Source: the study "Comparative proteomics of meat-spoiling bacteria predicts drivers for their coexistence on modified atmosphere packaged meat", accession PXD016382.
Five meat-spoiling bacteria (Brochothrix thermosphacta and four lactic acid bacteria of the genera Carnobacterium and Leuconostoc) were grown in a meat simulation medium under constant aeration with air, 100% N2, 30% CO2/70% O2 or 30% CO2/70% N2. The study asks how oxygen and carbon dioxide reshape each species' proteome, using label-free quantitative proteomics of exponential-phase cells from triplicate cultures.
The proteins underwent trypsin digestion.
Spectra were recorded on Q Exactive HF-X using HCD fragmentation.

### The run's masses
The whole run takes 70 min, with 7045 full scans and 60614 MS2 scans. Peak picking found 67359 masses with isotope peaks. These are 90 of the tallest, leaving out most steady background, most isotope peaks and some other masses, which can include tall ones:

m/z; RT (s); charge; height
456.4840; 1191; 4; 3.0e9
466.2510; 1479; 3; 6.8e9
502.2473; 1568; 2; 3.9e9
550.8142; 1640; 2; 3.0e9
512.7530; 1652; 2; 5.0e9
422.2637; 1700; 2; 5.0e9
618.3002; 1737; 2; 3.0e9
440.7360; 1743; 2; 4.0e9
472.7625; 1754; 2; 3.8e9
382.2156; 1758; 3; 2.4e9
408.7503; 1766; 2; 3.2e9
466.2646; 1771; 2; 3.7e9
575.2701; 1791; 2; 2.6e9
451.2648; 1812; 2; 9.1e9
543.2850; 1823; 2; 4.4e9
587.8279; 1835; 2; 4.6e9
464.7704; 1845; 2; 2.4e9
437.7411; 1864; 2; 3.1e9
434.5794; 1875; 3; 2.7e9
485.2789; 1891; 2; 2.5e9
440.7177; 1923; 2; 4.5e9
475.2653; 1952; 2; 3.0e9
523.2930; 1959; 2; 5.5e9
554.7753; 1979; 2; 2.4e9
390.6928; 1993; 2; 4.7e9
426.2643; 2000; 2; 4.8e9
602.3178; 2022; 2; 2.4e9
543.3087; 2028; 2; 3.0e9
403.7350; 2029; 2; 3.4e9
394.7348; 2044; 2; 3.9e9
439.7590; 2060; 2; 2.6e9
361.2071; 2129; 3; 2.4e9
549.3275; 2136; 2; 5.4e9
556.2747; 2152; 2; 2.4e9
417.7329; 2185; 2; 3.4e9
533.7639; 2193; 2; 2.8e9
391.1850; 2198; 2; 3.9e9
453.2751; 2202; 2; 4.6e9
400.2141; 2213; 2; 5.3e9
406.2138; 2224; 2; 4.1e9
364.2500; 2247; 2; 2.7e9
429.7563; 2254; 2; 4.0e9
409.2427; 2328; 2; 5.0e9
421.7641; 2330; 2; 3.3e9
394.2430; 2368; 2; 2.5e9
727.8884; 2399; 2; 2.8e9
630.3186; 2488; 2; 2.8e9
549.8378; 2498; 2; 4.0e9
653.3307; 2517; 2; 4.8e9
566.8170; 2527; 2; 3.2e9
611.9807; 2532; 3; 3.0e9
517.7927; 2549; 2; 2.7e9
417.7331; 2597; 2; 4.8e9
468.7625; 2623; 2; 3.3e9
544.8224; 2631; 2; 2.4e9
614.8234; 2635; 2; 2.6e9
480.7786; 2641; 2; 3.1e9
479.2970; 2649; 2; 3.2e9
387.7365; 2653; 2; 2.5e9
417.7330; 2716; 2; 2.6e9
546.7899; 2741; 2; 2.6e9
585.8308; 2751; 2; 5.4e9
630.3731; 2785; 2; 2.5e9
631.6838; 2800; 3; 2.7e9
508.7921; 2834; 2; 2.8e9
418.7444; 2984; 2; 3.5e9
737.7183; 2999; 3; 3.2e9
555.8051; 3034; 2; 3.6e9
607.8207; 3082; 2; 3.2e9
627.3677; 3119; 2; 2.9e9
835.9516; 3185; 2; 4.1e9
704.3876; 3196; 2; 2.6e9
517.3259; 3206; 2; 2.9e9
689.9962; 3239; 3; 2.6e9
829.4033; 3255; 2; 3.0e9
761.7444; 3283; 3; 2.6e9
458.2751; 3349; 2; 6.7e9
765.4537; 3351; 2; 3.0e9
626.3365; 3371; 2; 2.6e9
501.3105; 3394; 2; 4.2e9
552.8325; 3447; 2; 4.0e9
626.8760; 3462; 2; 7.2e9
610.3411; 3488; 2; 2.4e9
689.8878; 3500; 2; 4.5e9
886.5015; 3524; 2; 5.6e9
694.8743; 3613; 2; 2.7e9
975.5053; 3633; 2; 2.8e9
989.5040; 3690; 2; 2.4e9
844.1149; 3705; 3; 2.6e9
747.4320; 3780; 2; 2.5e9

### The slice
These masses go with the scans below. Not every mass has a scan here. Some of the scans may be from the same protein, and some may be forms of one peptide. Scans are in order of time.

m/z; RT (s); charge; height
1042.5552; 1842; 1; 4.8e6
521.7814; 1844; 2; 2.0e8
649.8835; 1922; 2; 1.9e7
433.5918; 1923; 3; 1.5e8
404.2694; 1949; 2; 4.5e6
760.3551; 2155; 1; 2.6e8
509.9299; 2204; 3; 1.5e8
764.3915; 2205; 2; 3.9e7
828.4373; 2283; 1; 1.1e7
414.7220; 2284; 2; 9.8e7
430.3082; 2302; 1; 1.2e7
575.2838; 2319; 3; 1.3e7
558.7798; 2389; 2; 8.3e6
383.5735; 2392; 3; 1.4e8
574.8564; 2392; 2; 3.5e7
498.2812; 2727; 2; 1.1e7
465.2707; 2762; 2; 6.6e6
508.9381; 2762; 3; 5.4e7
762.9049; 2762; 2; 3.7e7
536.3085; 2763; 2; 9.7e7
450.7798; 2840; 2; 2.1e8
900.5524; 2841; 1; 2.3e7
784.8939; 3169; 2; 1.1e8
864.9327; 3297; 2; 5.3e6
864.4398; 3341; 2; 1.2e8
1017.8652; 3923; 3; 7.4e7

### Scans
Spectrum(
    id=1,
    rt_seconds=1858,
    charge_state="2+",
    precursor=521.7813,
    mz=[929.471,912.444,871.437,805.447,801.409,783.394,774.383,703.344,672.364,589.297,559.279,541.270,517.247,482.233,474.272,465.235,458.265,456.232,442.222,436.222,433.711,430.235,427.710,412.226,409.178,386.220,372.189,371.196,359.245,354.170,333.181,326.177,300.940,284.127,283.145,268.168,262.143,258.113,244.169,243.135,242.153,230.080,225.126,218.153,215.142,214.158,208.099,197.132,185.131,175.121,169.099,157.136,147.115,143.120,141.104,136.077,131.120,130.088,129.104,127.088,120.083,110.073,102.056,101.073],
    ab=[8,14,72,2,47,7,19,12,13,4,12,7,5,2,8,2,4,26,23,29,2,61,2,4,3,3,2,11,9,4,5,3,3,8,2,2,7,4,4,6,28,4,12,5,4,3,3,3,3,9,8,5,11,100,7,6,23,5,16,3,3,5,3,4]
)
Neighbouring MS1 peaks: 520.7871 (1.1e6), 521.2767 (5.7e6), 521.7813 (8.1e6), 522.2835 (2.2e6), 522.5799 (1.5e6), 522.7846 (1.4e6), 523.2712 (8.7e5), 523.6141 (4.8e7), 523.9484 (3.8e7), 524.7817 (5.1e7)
ID: IQEIEPADK
Reliability: confident
Peak assignments: 101.073 Imm-Q, 102.056 Imm-E, 129.104 y1-H2O, 130.088 y1-NH3, 147.115 y1, 214.158 a2, 225.126 b2-NH3, 242.153 b2, 262.143 y2, 284.127 internal-PAD, 333.181 y3, 354.170 b3-NH3, 371.196 b3, 412.226 y4-H2O, 430.235 y4, 456.232 y8-H2O^2, 465.235 y8^2, 541.270 y5-H2O, 559.279 y5, 672.364 y6, 783.394 y7-H2O, 801.409 y7, 912.444 y8-NH3, 929.471 y8

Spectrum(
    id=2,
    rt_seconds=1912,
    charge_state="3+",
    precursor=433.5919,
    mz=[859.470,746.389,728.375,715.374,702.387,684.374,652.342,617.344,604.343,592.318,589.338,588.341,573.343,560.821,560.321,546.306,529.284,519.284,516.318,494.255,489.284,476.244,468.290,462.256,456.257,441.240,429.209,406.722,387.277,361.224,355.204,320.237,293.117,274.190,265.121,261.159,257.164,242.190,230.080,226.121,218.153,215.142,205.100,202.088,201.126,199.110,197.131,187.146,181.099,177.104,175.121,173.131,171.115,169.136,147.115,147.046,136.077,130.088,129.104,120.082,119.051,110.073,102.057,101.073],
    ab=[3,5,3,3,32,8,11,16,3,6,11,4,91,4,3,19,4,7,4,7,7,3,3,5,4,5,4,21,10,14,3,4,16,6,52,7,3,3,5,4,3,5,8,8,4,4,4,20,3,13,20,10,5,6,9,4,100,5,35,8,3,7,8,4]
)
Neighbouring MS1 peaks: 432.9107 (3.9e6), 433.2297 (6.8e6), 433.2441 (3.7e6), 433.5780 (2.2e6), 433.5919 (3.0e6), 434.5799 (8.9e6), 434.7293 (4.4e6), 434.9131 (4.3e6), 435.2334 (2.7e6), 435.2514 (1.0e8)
ID: IKPTLEAGQSVR
Reliability: fairly confident
Peak assignments: 101.073 Imm-Q, 102.057 Imm-E, 175.121 y1, 242.190 b2, 257.164 y2-NH3, 274.190 y2, 361.224 y3, 489.284 y4, 546.306 y5, 617.344 y6, 728.375 y7-H2O, 746.389 y7, 859.470 y8

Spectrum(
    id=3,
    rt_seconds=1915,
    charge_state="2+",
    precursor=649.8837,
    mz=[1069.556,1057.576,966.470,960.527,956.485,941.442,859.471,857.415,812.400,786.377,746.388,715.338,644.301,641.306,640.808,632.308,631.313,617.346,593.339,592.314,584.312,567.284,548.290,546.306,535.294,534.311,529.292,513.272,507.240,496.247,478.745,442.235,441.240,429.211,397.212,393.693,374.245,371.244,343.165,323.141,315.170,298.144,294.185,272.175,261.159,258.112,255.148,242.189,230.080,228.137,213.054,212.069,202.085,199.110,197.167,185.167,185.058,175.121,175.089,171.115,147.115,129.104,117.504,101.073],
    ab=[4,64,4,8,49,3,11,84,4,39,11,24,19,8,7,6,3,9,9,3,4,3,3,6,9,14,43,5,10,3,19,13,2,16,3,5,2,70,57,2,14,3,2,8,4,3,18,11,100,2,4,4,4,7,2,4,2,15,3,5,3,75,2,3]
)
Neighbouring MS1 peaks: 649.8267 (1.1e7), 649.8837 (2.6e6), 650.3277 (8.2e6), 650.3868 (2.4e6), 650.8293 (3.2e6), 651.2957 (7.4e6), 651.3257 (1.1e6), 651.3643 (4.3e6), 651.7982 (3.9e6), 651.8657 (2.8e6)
Same neutral mass as scan 2, in a different charge state and at about the same time. Shared peaks include scan 2's b2, y1, y5, y6, y7 and y8.
ID: IKPTLEAGQSVR
Reliability: confident
Peak assignments: 101.073 Imm-Q, 175.121 y1, 242.189 b2, 529.292 y10^2, 546.306 y5, 593.339 y11^2, 617.346 y6, 746.388 y7, 859.471 y8, 960.527 y9, 1057.576 y10

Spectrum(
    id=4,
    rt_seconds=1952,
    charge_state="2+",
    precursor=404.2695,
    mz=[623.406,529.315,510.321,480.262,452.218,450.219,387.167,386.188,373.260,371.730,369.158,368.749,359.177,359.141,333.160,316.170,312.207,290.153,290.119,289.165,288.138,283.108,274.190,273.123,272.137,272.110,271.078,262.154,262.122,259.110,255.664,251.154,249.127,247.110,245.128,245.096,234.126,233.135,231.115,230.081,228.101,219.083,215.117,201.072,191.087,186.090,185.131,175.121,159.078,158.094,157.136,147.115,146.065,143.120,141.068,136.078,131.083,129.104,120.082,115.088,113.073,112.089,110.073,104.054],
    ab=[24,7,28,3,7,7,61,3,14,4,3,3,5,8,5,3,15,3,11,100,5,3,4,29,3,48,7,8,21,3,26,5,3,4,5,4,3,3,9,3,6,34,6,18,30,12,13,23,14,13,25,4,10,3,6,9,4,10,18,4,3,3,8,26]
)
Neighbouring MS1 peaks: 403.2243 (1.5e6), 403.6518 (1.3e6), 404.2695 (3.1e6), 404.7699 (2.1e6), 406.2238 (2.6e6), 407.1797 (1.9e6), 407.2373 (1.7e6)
ID: AIIHVVR
Reliability: confident
Peak assignments: 110.073 Imm-H, 112.089 Imm-R-NH3, 157.136 a2, 158.094 y1-NH3, 175.121 y1, 185.131 b2, 255.664 y4^2, 274.190 y2, 312.207 y5^2, 368.749 y6^2, 373.260 y3, 510.321 y4, 623.406 y5

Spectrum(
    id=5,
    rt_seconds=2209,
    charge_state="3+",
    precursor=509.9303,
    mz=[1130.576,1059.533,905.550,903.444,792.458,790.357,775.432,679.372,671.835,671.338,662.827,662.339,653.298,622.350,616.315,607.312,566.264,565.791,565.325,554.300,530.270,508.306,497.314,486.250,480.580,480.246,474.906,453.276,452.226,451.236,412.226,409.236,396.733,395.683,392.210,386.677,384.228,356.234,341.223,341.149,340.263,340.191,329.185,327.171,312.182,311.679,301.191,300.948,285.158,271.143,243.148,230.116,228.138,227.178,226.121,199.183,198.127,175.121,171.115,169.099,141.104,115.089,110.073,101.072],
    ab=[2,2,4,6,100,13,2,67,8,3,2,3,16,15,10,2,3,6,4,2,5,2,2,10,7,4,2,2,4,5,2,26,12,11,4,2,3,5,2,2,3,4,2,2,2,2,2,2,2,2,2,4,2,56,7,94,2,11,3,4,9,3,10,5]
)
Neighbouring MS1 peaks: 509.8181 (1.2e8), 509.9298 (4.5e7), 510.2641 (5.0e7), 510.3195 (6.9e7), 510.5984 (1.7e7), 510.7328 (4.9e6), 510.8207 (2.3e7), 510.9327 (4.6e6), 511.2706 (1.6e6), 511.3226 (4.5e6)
ID: APQTAGVIHSDFER
Reliability: confident
Peak assignments: 101.072 Imm-Q, 110.073 Imm-H, 141.104 a2, 169.099 b2, 175.121 y1, 226.121 y3^2, 228.138 internal-AGV, 230.116 internal-TAG, 327.171 internal-PQT, 329.185 internal-TAGV, 341.223 internal-AGVI, 386.677 y6-H2O^2, 395.683 y6^2, 451.236 y3, 452.226 y7^2, 486.250 y13^3, 530.270 y9^2, 554.300 internal-PQTAGV, 565.791 y10^2, 566.264 y4, 607.312 y11-H2O^2, 616.315 y11^2, 653.298 y5, 671.338 y12-H2O^2, 671.835 y12-NH3^2, 790.357 y6, 903.444 y7, 1059.533 y9, 1130.576 y10

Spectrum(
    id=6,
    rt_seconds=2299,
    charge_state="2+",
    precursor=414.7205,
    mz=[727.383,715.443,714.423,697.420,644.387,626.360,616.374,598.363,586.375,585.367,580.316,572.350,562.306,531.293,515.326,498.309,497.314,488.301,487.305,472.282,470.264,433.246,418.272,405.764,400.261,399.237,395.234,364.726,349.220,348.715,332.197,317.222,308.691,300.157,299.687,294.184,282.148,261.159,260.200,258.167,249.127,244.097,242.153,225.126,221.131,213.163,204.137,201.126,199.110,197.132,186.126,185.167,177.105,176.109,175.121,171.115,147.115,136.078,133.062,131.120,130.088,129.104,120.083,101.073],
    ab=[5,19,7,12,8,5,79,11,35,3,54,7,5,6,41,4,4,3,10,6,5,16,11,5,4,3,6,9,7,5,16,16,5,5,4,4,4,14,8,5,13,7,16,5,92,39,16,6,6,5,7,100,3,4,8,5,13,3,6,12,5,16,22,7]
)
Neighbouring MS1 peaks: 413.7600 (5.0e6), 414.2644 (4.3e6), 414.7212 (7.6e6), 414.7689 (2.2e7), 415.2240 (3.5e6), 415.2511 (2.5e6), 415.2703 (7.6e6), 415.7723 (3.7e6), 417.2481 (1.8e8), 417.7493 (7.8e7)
ID: TFFTAGGK
Reliability: confident
Peak assignments: 120.083 Imm-F, 129.104 y1-H2O, 130.088 y1-NH3, 147.115 y1, 186.126 y2-H2O, 204.137 y2, 221.131 a2, 249.127 b2, 261.159 y3, 282.148 y6-NH3^2, 332.197 y4, 433.246 y5, 562.306 y6-H2O, 580.316 y6, 727.383 y7

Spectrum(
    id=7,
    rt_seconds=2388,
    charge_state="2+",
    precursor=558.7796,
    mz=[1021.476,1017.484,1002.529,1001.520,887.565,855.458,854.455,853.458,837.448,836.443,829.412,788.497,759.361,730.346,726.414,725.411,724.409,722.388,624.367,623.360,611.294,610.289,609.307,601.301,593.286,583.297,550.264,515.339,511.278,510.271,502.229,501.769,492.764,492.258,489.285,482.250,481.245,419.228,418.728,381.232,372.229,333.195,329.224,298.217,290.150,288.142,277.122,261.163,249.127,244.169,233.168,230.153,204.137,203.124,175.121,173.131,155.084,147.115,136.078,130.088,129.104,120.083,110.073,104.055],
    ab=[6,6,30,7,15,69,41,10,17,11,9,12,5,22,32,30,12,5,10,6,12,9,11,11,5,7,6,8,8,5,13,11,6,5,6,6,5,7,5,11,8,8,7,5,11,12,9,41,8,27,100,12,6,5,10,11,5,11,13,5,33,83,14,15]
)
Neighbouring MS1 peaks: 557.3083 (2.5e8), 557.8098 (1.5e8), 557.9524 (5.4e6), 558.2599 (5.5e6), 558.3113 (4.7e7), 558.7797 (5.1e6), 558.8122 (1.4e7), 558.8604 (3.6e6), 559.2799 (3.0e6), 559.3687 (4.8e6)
ID: VGMVEVPDDR
Reliability: fairly confident
Peak assignments: 104.055 Imm-M, 129.104 a2, 175.121 y1, 288.142 b3, 290.150 y2, 502.229 y4, 550.264 p-NH3^2, 583.297 y5-H2O, 601.301 y5, 730.346 y6, 829.412 y7, 1017.484 y9

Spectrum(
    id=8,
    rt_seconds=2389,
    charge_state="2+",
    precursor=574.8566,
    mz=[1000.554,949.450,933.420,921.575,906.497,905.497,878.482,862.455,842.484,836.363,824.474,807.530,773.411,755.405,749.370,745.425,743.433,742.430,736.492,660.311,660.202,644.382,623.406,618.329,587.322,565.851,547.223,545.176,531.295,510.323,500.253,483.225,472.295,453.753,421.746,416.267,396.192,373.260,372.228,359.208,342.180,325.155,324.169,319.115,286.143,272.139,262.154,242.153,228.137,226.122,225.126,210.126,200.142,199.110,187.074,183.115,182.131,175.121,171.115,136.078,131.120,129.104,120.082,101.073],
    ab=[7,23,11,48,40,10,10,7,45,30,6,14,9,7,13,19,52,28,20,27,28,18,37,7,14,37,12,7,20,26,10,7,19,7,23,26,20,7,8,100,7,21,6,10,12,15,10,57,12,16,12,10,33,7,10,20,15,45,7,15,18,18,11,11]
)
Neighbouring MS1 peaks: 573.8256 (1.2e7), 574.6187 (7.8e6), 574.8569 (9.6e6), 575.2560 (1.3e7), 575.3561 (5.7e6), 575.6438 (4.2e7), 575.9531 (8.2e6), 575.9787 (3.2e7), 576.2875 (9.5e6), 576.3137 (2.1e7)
Against scan 4, this peptide measures about 341.17 Da heavier. Recurring here: scan 4's y1, y3, y4 and y5.
ID: QVNAIIHVVR
Reliability: confident
Peak assignments: 101.073 a1, 175.121 y1, 200.142 a2, 210.126 b2-H2O, 228.137 b2, 324.169 b3-H2O, 325.155 b3-NH3, 342.180 b3, 373.260 y3, 396.192 b4-NH3, 510.323 y4, 565.851 p-H2O^2, 623.406 y5, 736.492 y6, 807.530 y7, 921.575 y8

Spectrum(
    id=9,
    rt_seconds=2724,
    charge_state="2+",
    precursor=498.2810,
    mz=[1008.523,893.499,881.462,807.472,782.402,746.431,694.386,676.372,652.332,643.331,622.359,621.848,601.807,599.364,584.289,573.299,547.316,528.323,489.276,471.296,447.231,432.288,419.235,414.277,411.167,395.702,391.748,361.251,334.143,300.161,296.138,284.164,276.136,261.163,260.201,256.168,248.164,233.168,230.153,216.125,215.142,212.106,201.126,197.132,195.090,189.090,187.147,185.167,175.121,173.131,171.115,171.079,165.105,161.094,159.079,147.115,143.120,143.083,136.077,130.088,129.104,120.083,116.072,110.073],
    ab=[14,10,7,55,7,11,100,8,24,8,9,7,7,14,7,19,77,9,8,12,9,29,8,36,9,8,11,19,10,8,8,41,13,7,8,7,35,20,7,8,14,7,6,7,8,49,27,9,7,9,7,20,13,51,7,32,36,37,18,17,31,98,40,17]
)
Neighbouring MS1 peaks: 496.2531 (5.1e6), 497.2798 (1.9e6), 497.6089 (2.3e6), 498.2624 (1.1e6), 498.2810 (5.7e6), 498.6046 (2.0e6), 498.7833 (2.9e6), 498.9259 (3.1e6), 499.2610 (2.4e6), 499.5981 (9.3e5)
ID: STLFN[Deamidated]AITK
Reliability: confident
Peak assignments: 120.083 Imm-F, 129.104 y1-H2O, 130.088 y1-NH3, 147.115 y1, 161.094 a2, 171.079 b2-H2O, 187.147 internal-TL-CO, 189.090 b2, 197.132 internal-TL-H2O, 215.142 internal-TL, 230.153 y2-H2O, 233.168 internal-LF-CO, 248.164 y2, 261.163 internal-LF, 284.164 b3-H2O, 300.161 internal-N[Deamidated]AI, 334.143 internal-FN[Deamidated]A, 361.251 y3, 414.277 y4-H2O, 432.288 y4, 447.231 internal-LFN[Deamidated]A, 489.276 p-H2O^2, 547.316 y5, 676.372 y6-H2O, 694.386 y6, 807.472 y7

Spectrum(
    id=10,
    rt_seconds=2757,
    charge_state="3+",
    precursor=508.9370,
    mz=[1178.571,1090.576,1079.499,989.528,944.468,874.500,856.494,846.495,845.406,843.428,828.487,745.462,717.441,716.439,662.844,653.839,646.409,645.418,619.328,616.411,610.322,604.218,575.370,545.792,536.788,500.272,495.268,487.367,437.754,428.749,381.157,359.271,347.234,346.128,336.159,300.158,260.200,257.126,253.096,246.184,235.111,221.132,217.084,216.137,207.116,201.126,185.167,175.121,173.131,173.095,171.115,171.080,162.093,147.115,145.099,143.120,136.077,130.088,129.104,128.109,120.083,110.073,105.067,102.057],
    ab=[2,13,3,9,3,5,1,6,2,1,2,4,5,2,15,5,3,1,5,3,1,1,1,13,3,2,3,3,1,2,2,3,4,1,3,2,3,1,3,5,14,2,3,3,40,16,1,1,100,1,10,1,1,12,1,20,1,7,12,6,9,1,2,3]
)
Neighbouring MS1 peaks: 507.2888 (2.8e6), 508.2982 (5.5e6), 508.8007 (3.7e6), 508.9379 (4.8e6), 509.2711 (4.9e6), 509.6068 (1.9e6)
ID: SISFTDEEEKLVK
Reliability: confident
Peak assignments: 102.057 Imm-E, 120.083 Imm-F, 129.104 y1-H2O, 130.088 y1-NH3, 147.115 y1, 173.131 a2, 201.126 b2, 207.116 internal-SF-CO, 217.084 internal-TD, 235.111 internal-SF, 246.184 y2, 336.159 internal-SFT, 346.128 internal-TDE, 359.271 y3, 428.749 y7-H2O^2, 437.754 y7^2, 487.367 y4, 495.268 y8^2, 536.788 y9-H2O^2, 545.792 y9^2, 610.322 y10-H2O^2, 616.411 y5, 619.328 y10^2, 653.839 y11-H2O^2, 662.844 y11^2, 745.462 y6, 856.494 y7-H2O, 874.500 y7, 989.528 y8, 1090.576 y9

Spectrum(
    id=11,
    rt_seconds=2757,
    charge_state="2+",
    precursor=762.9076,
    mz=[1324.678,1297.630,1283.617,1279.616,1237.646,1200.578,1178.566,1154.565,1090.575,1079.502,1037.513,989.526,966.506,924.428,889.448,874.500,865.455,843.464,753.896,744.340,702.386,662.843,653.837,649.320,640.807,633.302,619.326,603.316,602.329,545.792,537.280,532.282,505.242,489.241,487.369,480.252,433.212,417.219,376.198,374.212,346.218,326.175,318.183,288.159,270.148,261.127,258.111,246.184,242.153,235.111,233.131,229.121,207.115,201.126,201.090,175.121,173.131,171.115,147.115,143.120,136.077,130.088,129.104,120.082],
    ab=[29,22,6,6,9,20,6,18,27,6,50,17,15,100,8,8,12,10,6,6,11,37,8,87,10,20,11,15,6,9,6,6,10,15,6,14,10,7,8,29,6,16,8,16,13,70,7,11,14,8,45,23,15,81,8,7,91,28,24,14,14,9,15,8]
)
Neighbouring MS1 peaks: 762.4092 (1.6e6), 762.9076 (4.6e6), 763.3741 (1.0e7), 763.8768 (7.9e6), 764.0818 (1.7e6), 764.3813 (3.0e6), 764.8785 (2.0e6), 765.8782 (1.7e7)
The same neutral mass as scan 10, in a different charge state and at about the same time. Shared peaks include scan 10's y2, y4, y7, y8, y9, y9^2, y10^2 and y11^2.
ID: SISFTDEEEKLVK
Reliability: fairly confident
Peak assignments: 120.082 Imm-F, 129.104 y1-H2O, 130.088 y1-NH3, 147.115 y1, 173.131 a2, 201.126 b2, 246.184 y2, 270.148 b3-H2O, 288.159 b3, 417.219 b4-H2O, 487.369 y4, 537.280 y9-NH3^2, 545.792 y9^2, 619.326 y10^2, 633.302 b6-H2O, 653.837 y11-H2O^2, 662.843 y11^2, 753.896 p-H2O^2, 874.500 y7, 989.526 y8, 1090.575 y9, 1237.646 y10, 1279.616 b11, 1324.678 y11
Probably mixed in: VAAEGMTYVAVDGNK [z=2] - 171.115 b2, 242.153 b3, 318.183 y3, 433.212 y4, 532.282 y5, 603.316 y6, 702.386 y7, 865.455 y8, 966.506 y9, 1154.565 y11, 1283.617 y12

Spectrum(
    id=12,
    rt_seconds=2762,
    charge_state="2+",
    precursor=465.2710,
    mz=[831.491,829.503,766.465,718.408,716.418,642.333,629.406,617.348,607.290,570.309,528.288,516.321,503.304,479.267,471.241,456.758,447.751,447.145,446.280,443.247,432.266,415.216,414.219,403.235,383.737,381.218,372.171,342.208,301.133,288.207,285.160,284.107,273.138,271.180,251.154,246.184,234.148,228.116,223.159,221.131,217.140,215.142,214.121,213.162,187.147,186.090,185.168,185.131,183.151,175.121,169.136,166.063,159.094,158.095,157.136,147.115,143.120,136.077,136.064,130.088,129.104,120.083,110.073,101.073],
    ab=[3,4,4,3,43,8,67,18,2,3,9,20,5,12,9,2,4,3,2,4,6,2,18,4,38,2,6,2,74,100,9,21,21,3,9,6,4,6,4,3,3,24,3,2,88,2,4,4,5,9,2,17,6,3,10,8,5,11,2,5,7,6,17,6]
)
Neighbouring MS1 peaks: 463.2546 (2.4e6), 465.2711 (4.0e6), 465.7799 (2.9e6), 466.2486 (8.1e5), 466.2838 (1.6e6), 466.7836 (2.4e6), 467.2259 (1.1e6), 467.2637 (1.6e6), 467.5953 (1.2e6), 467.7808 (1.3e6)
ID: YHLLDLR
Reliability: confident
Peak assignments: 110.073 Imm-H, 136.077 Imm-Y, 158.095 y1-NH3, 175.121 y1, 223.159 internal-HL-CO, 251.154 internal-HL, 271.180 y2-NH3, 273.138 a2, 288.207 y2, 301.133 b2, 342.208 internal-LLD, 383.737 y6^2, 403.235 y3, 414.219 b3, 456.758 p-NH3^2, 479.267 internal-HLLD, 516.321 y4, 629.406 y5, 642.333 b5, 766.465 y6

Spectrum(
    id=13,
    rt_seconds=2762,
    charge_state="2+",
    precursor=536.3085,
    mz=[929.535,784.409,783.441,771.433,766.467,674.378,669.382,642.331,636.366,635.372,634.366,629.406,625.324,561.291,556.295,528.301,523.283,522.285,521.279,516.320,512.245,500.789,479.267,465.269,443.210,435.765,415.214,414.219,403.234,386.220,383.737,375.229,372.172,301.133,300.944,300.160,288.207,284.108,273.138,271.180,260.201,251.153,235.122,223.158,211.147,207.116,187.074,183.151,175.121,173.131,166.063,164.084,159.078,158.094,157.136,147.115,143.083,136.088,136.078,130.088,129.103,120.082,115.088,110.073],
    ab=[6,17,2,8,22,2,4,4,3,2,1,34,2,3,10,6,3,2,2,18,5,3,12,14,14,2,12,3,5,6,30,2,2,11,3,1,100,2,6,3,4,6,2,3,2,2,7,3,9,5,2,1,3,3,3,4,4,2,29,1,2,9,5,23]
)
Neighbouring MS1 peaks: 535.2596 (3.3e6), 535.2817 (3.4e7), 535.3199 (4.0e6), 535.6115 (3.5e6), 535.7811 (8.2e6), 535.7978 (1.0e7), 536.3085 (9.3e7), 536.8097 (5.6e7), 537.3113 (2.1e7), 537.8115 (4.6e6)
Compared with scan 12, the neutral mass is about 142.07 Da heavier. The two peak together, so the shorter may have broken off the longer in the ion source. The peaks in common include that scan's y1, y2, y3, y4, y5, y6 and y6^2. Shifted by that mass: that scan's b2 to 443.210 (b4 here), b3 to 556.295 (b5 here), b5 to 784.409 (b7 here).
ID: AAYHLLDLR
Reliability: confident
Peak assignments: 110.073 Imm-H, 115.088 a2, 136.078 Imm-Y, 143.083 b2, 158.094 y1-NH3, 175.121 y1, 223.158 internal-HL-CO, 251.153 internal-HL, 271.180 y2-NH3, 273.138 internal-YH-CO, 288.207 y2, 301.133 internal-YH, 372.172 internal-AYH, 383.737 y6^2, 403.234 y3, 414.219 internal-YHL, 415.214 a4, 443.210 b4, 465.269 y7^2, 479.267 internal-HLLD, 500.789 y8^2, 516.320 y4, 528.301 a5, 556.295 b5, 629.406 y5, 669.382 b6, 766.467 y6, 784.409 b7, 929.535 y7

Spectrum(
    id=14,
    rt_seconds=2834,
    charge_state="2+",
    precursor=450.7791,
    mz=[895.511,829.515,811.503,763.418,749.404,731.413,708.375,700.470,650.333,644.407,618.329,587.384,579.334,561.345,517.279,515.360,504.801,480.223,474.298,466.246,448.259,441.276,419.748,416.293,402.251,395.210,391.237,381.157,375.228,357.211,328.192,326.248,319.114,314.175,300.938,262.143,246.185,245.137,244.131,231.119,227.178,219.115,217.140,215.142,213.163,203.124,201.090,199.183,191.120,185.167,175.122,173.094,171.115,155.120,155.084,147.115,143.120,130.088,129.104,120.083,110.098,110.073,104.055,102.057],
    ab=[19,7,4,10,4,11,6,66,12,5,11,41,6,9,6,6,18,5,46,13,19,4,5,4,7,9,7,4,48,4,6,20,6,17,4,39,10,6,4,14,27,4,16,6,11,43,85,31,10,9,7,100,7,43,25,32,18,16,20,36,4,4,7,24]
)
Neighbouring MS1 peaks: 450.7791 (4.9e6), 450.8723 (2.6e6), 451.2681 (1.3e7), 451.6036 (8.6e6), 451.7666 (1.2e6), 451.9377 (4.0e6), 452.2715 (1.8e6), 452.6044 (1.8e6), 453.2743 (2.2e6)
ID: AELLVLDK
Reliability: confident
Peak assignments: 102.057 Imm-E, 129.104 y1-H2O, 130.088 y1-NH3, 147.115 y1, 173.094 a2, 185.167 internal-LV-CO, 199.183 internal-LL-CO, 201.090 b2, 213.163 internal-LV, 227.178 internal-LL, 244.131 y2-H2O, 262.143 y2, 314.175 b3, 326.248 internal-LLV, 328.192 internal-VLD, 375.228 y3, 441.276 internal-LVLD, 474.298 y4, 587.384 y5, 700.470 y6, 811.503 y7-H2O, 829.515 y7

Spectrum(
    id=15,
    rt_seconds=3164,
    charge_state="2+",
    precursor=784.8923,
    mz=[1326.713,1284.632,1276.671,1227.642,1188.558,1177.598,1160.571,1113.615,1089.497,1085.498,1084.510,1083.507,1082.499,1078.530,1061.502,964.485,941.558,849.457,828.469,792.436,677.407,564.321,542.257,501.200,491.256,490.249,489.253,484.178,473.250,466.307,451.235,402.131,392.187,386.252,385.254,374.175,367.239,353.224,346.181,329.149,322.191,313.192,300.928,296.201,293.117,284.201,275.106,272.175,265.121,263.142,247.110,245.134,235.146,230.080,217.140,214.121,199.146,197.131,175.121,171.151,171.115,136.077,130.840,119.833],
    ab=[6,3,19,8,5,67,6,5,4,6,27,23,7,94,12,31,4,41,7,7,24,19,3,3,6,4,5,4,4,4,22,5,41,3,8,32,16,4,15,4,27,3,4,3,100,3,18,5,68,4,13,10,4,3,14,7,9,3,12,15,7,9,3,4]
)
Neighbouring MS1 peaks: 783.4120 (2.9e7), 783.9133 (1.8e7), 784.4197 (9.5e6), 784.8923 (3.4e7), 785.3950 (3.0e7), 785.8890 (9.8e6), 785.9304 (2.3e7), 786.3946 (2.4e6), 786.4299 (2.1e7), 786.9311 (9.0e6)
ID: EYVVNDGDIIEFR
Reliability: confident
Peak assignments: 136.077 Imm-Y, 171.151 internal-VV-CO, 175.121 y1, 199.146 internal-VV, 214.121 internal-VN, 230.080 internal-ND, 235.146 internal-YV-CO, 263.142 internal-YV, 265.121 a2, 275.106 b2-H2O, 293.117 b2, 313.192 internal-VVN, 322.191 y2, 329.149 internal-VND, 374.175 b3-H2O, 392.187 b3, 402.131 internal-NDGD, 451.235 y3, 473.250 b4-H2O, 491.256 b4, 564.321 y4, 677.407 y5, 792.436 y6, 849.457 y7, 964.485 y8, 1061.502 y9-NH3, 1078.530 y9, 1160.571 y10-NH3, 1177.598 y10, 1276.671 y11

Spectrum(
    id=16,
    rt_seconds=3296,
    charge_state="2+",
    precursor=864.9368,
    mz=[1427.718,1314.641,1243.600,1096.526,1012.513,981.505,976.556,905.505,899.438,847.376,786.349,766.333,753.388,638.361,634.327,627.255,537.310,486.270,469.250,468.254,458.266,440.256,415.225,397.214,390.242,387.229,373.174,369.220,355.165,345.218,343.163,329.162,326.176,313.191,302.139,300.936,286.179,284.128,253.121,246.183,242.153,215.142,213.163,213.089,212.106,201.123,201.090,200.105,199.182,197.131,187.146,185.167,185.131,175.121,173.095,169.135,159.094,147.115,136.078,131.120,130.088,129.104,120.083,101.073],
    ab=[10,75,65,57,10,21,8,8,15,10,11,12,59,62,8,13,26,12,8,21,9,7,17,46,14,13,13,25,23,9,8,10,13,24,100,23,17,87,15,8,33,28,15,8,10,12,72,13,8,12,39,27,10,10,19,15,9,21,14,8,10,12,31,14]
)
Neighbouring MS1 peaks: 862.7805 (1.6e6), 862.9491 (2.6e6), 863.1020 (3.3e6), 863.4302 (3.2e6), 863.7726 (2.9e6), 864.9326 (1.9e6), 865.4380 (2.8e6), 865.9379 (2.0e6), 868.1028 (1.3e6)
ID: AETIAFDDLN[Deamidated]TFGSVK
Reliability: confident
Peak assignments: 120.083 Imm-F, 129.104 y1-H2O, 130.088 y1-NH3, 147.115 y1, 173.095 a2, 185.131 internal-IA, 187.146 internal-TI-CO, 197.131 internal-TI-H2O, 201.090 b2, 215.142 internal-TI, 246.183 y2, 284.128 b3-H2O, 286.179 internal-TIA, 302.139 b3, 387.229 a4, 390.242 y4, 397.214 b4-H2O, 415.225 b4, 458.266 a5, 468.254 b5-H2O, 486.270 b5, 537.310 y5, 638.361 y6, 753.388 y7, 981.505 y9, 1096.526 y10, 1243.600 y11, 1314.641 y12, 1427.718 y13

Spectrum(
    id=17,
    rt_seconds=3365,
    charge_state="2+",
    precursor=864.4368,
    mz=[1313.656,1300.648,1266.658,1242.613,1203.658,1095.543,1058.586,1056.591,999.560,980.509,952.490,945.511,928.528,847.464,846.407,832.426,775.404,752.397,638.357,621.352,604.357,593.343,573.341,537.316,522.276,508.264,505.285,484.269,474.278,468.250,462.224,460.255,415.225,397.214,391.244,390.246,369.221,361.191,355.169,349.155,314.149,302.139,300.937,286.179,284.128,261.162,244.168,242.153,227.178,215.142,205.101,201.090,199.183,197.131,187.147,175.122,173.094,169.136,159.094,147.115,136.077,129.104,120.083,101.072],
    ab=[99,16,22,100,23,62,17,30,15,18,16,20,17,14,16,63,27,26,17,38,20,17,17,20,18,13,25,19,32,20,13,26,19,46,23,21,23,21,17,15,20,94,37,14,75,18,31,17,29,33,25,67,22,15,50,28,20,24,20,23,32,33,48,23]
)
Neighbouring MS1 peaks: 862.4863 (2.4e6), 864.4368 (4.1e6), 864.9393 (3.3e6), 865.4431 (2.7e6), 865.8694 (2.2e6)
Compared with scan 16, the neutral mass is about 1.00 Da lighter. Recurring here: scan 16's b2, b3, b4, y1, y4, y5 and y6. Moved by the same mass: scan 16's y7 to 752.397, y9 to 980.509, y10 to 1095.543, y11 to 1242.613, y12 to 1313.656.
ID: AETIAFDDLNTFGSVK
Reliability: confident
Peak assignments: 120.083 Imm-F, 129.104 y1-H2O, 147.115 y1, 173.094 a2, 201.090 b2, 284.128 b3-H2O, 286.179 internal-TIA, 302.139 b3, 390.246 y4, 397.214 b4-H2O, 415.225 b4, 468.250 b5-H2O, 537.316 y5, 638.357 y6, 752.397 y7, 847.464 y8-H2O, 980.509 y9, 1095.543 y10, 1242.613 y11, 1313.656 y12

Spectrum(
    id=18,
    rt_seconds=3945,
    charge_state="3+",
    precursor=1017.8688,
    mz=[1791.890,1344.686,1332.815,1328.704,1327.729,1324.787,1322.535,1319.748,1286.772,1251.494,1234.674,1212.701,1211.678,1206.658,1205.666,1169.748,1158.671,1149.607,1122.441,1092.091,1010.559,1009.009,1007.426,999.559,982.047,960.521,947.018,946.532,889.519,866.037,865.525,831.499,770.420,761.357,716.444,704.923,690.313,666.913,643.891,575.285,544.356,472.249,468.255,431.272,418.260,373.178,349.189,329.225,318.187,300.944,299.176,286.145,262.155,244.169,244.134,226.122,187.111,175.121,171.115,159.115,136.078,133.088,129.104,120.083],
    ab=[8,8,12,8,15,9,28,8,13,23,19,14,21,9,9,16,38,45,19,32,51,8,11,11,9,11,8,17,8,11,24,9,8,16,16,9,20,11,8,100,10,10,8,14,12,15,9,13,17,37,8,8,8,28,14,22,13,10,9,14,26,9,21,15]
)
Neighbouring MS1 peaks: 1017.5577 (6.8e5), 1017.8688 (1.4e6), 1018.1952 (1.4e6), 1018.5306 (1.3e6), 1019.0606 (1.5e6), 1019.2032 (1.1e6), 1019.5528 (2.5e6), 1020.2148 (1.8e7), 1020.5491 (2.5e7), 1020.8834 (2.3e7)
ID: GLFLLTSKPVLYVANLAEDDMADPESSR
Reliability: fairly confident
Peak assignments: 120.083 Imm-F, 136.078 Imm-Y, 171.115 b2, 175.121 y1, 262.155 y2, 299.176 internal-ANL, 318.187 b3, 349.189 y3, 431.272 b4, 544.356 b5, 575.285 y5, 666.913 b12^2, 690.313 y6, 716.444 b13^2, 761.357 y7, 865.525 b16^2, 1007.426 y9, 1122.441 y10, 1169.748 b11, 1251.494 y11, 1322.535 y12, 1332.815 b12

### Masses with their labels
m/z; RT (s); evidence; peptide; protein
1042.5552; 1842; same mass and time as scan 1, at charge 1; IQEIEPADK; ychF
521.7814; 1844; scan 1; IQEIEPADK; ychF
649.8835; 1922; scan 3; IKPTLEAGQSVR; ychF
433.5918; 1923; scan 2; IKPTLEAGQSVR; ychF
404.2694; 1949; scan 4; AIIHVVR; ychF
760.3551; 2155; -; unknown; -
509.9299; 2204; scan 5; APQTAGVIHSDFER; ychF
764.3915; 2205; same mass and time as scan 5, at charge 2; APQTAGVIHSDFER; ychF
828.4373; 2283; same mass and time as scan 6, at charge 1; TFFTAGGK; ychF
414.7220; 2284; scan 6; TFFTAGGK; ychF
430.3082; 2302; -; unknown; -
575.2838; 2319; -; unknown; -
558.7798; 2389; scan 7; VGMVEVPDDR; ychF
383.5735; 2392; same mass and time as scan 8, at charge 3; QVNAIIHVVR; ychF
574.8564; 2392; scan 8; QVNAIIHVVR; ychF
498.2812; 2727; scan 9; STLFN[Deamidated]AITK; ychF
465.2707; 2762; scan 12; YHLLDLR; ychF
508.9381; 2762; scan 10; SISFTDEEEKLVK; ychF
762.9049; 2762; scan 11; SISFTDEEEKLVK; ychF
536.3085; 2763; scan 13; AAYHLLDLR; ychF
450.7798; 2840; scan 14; AELLVLDK; ychF
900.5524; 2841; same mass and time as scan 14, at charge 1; AELLVLDK; ychF
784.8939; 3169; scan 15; EYVVNDGDIIEFR; ychF
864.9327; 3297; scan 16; AETIAFDDLN[Deamidated]TFGSVK; ychF
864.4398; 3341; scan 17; AETIAFDDLNTFGSVK; ychF
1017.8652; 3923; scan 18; GLFLLTSKPVLYVANLAEDDMADPESSR; ychF

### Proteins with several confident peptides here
- Scans 1, 2, 3, 4, 5, 6, 7, 8, 9, 10, 11, 12, 13, 14, 15, 16, 17 and 18: 15 peptides of Ribosome-binding ATPase YchF (ychF, A0A9Q3SYG9). These scans cover residues 16-24, 41-50, 54-62, 96-105, 160-220, 275-291, 304-317, 322-337 and 351-363 of its 366 residues.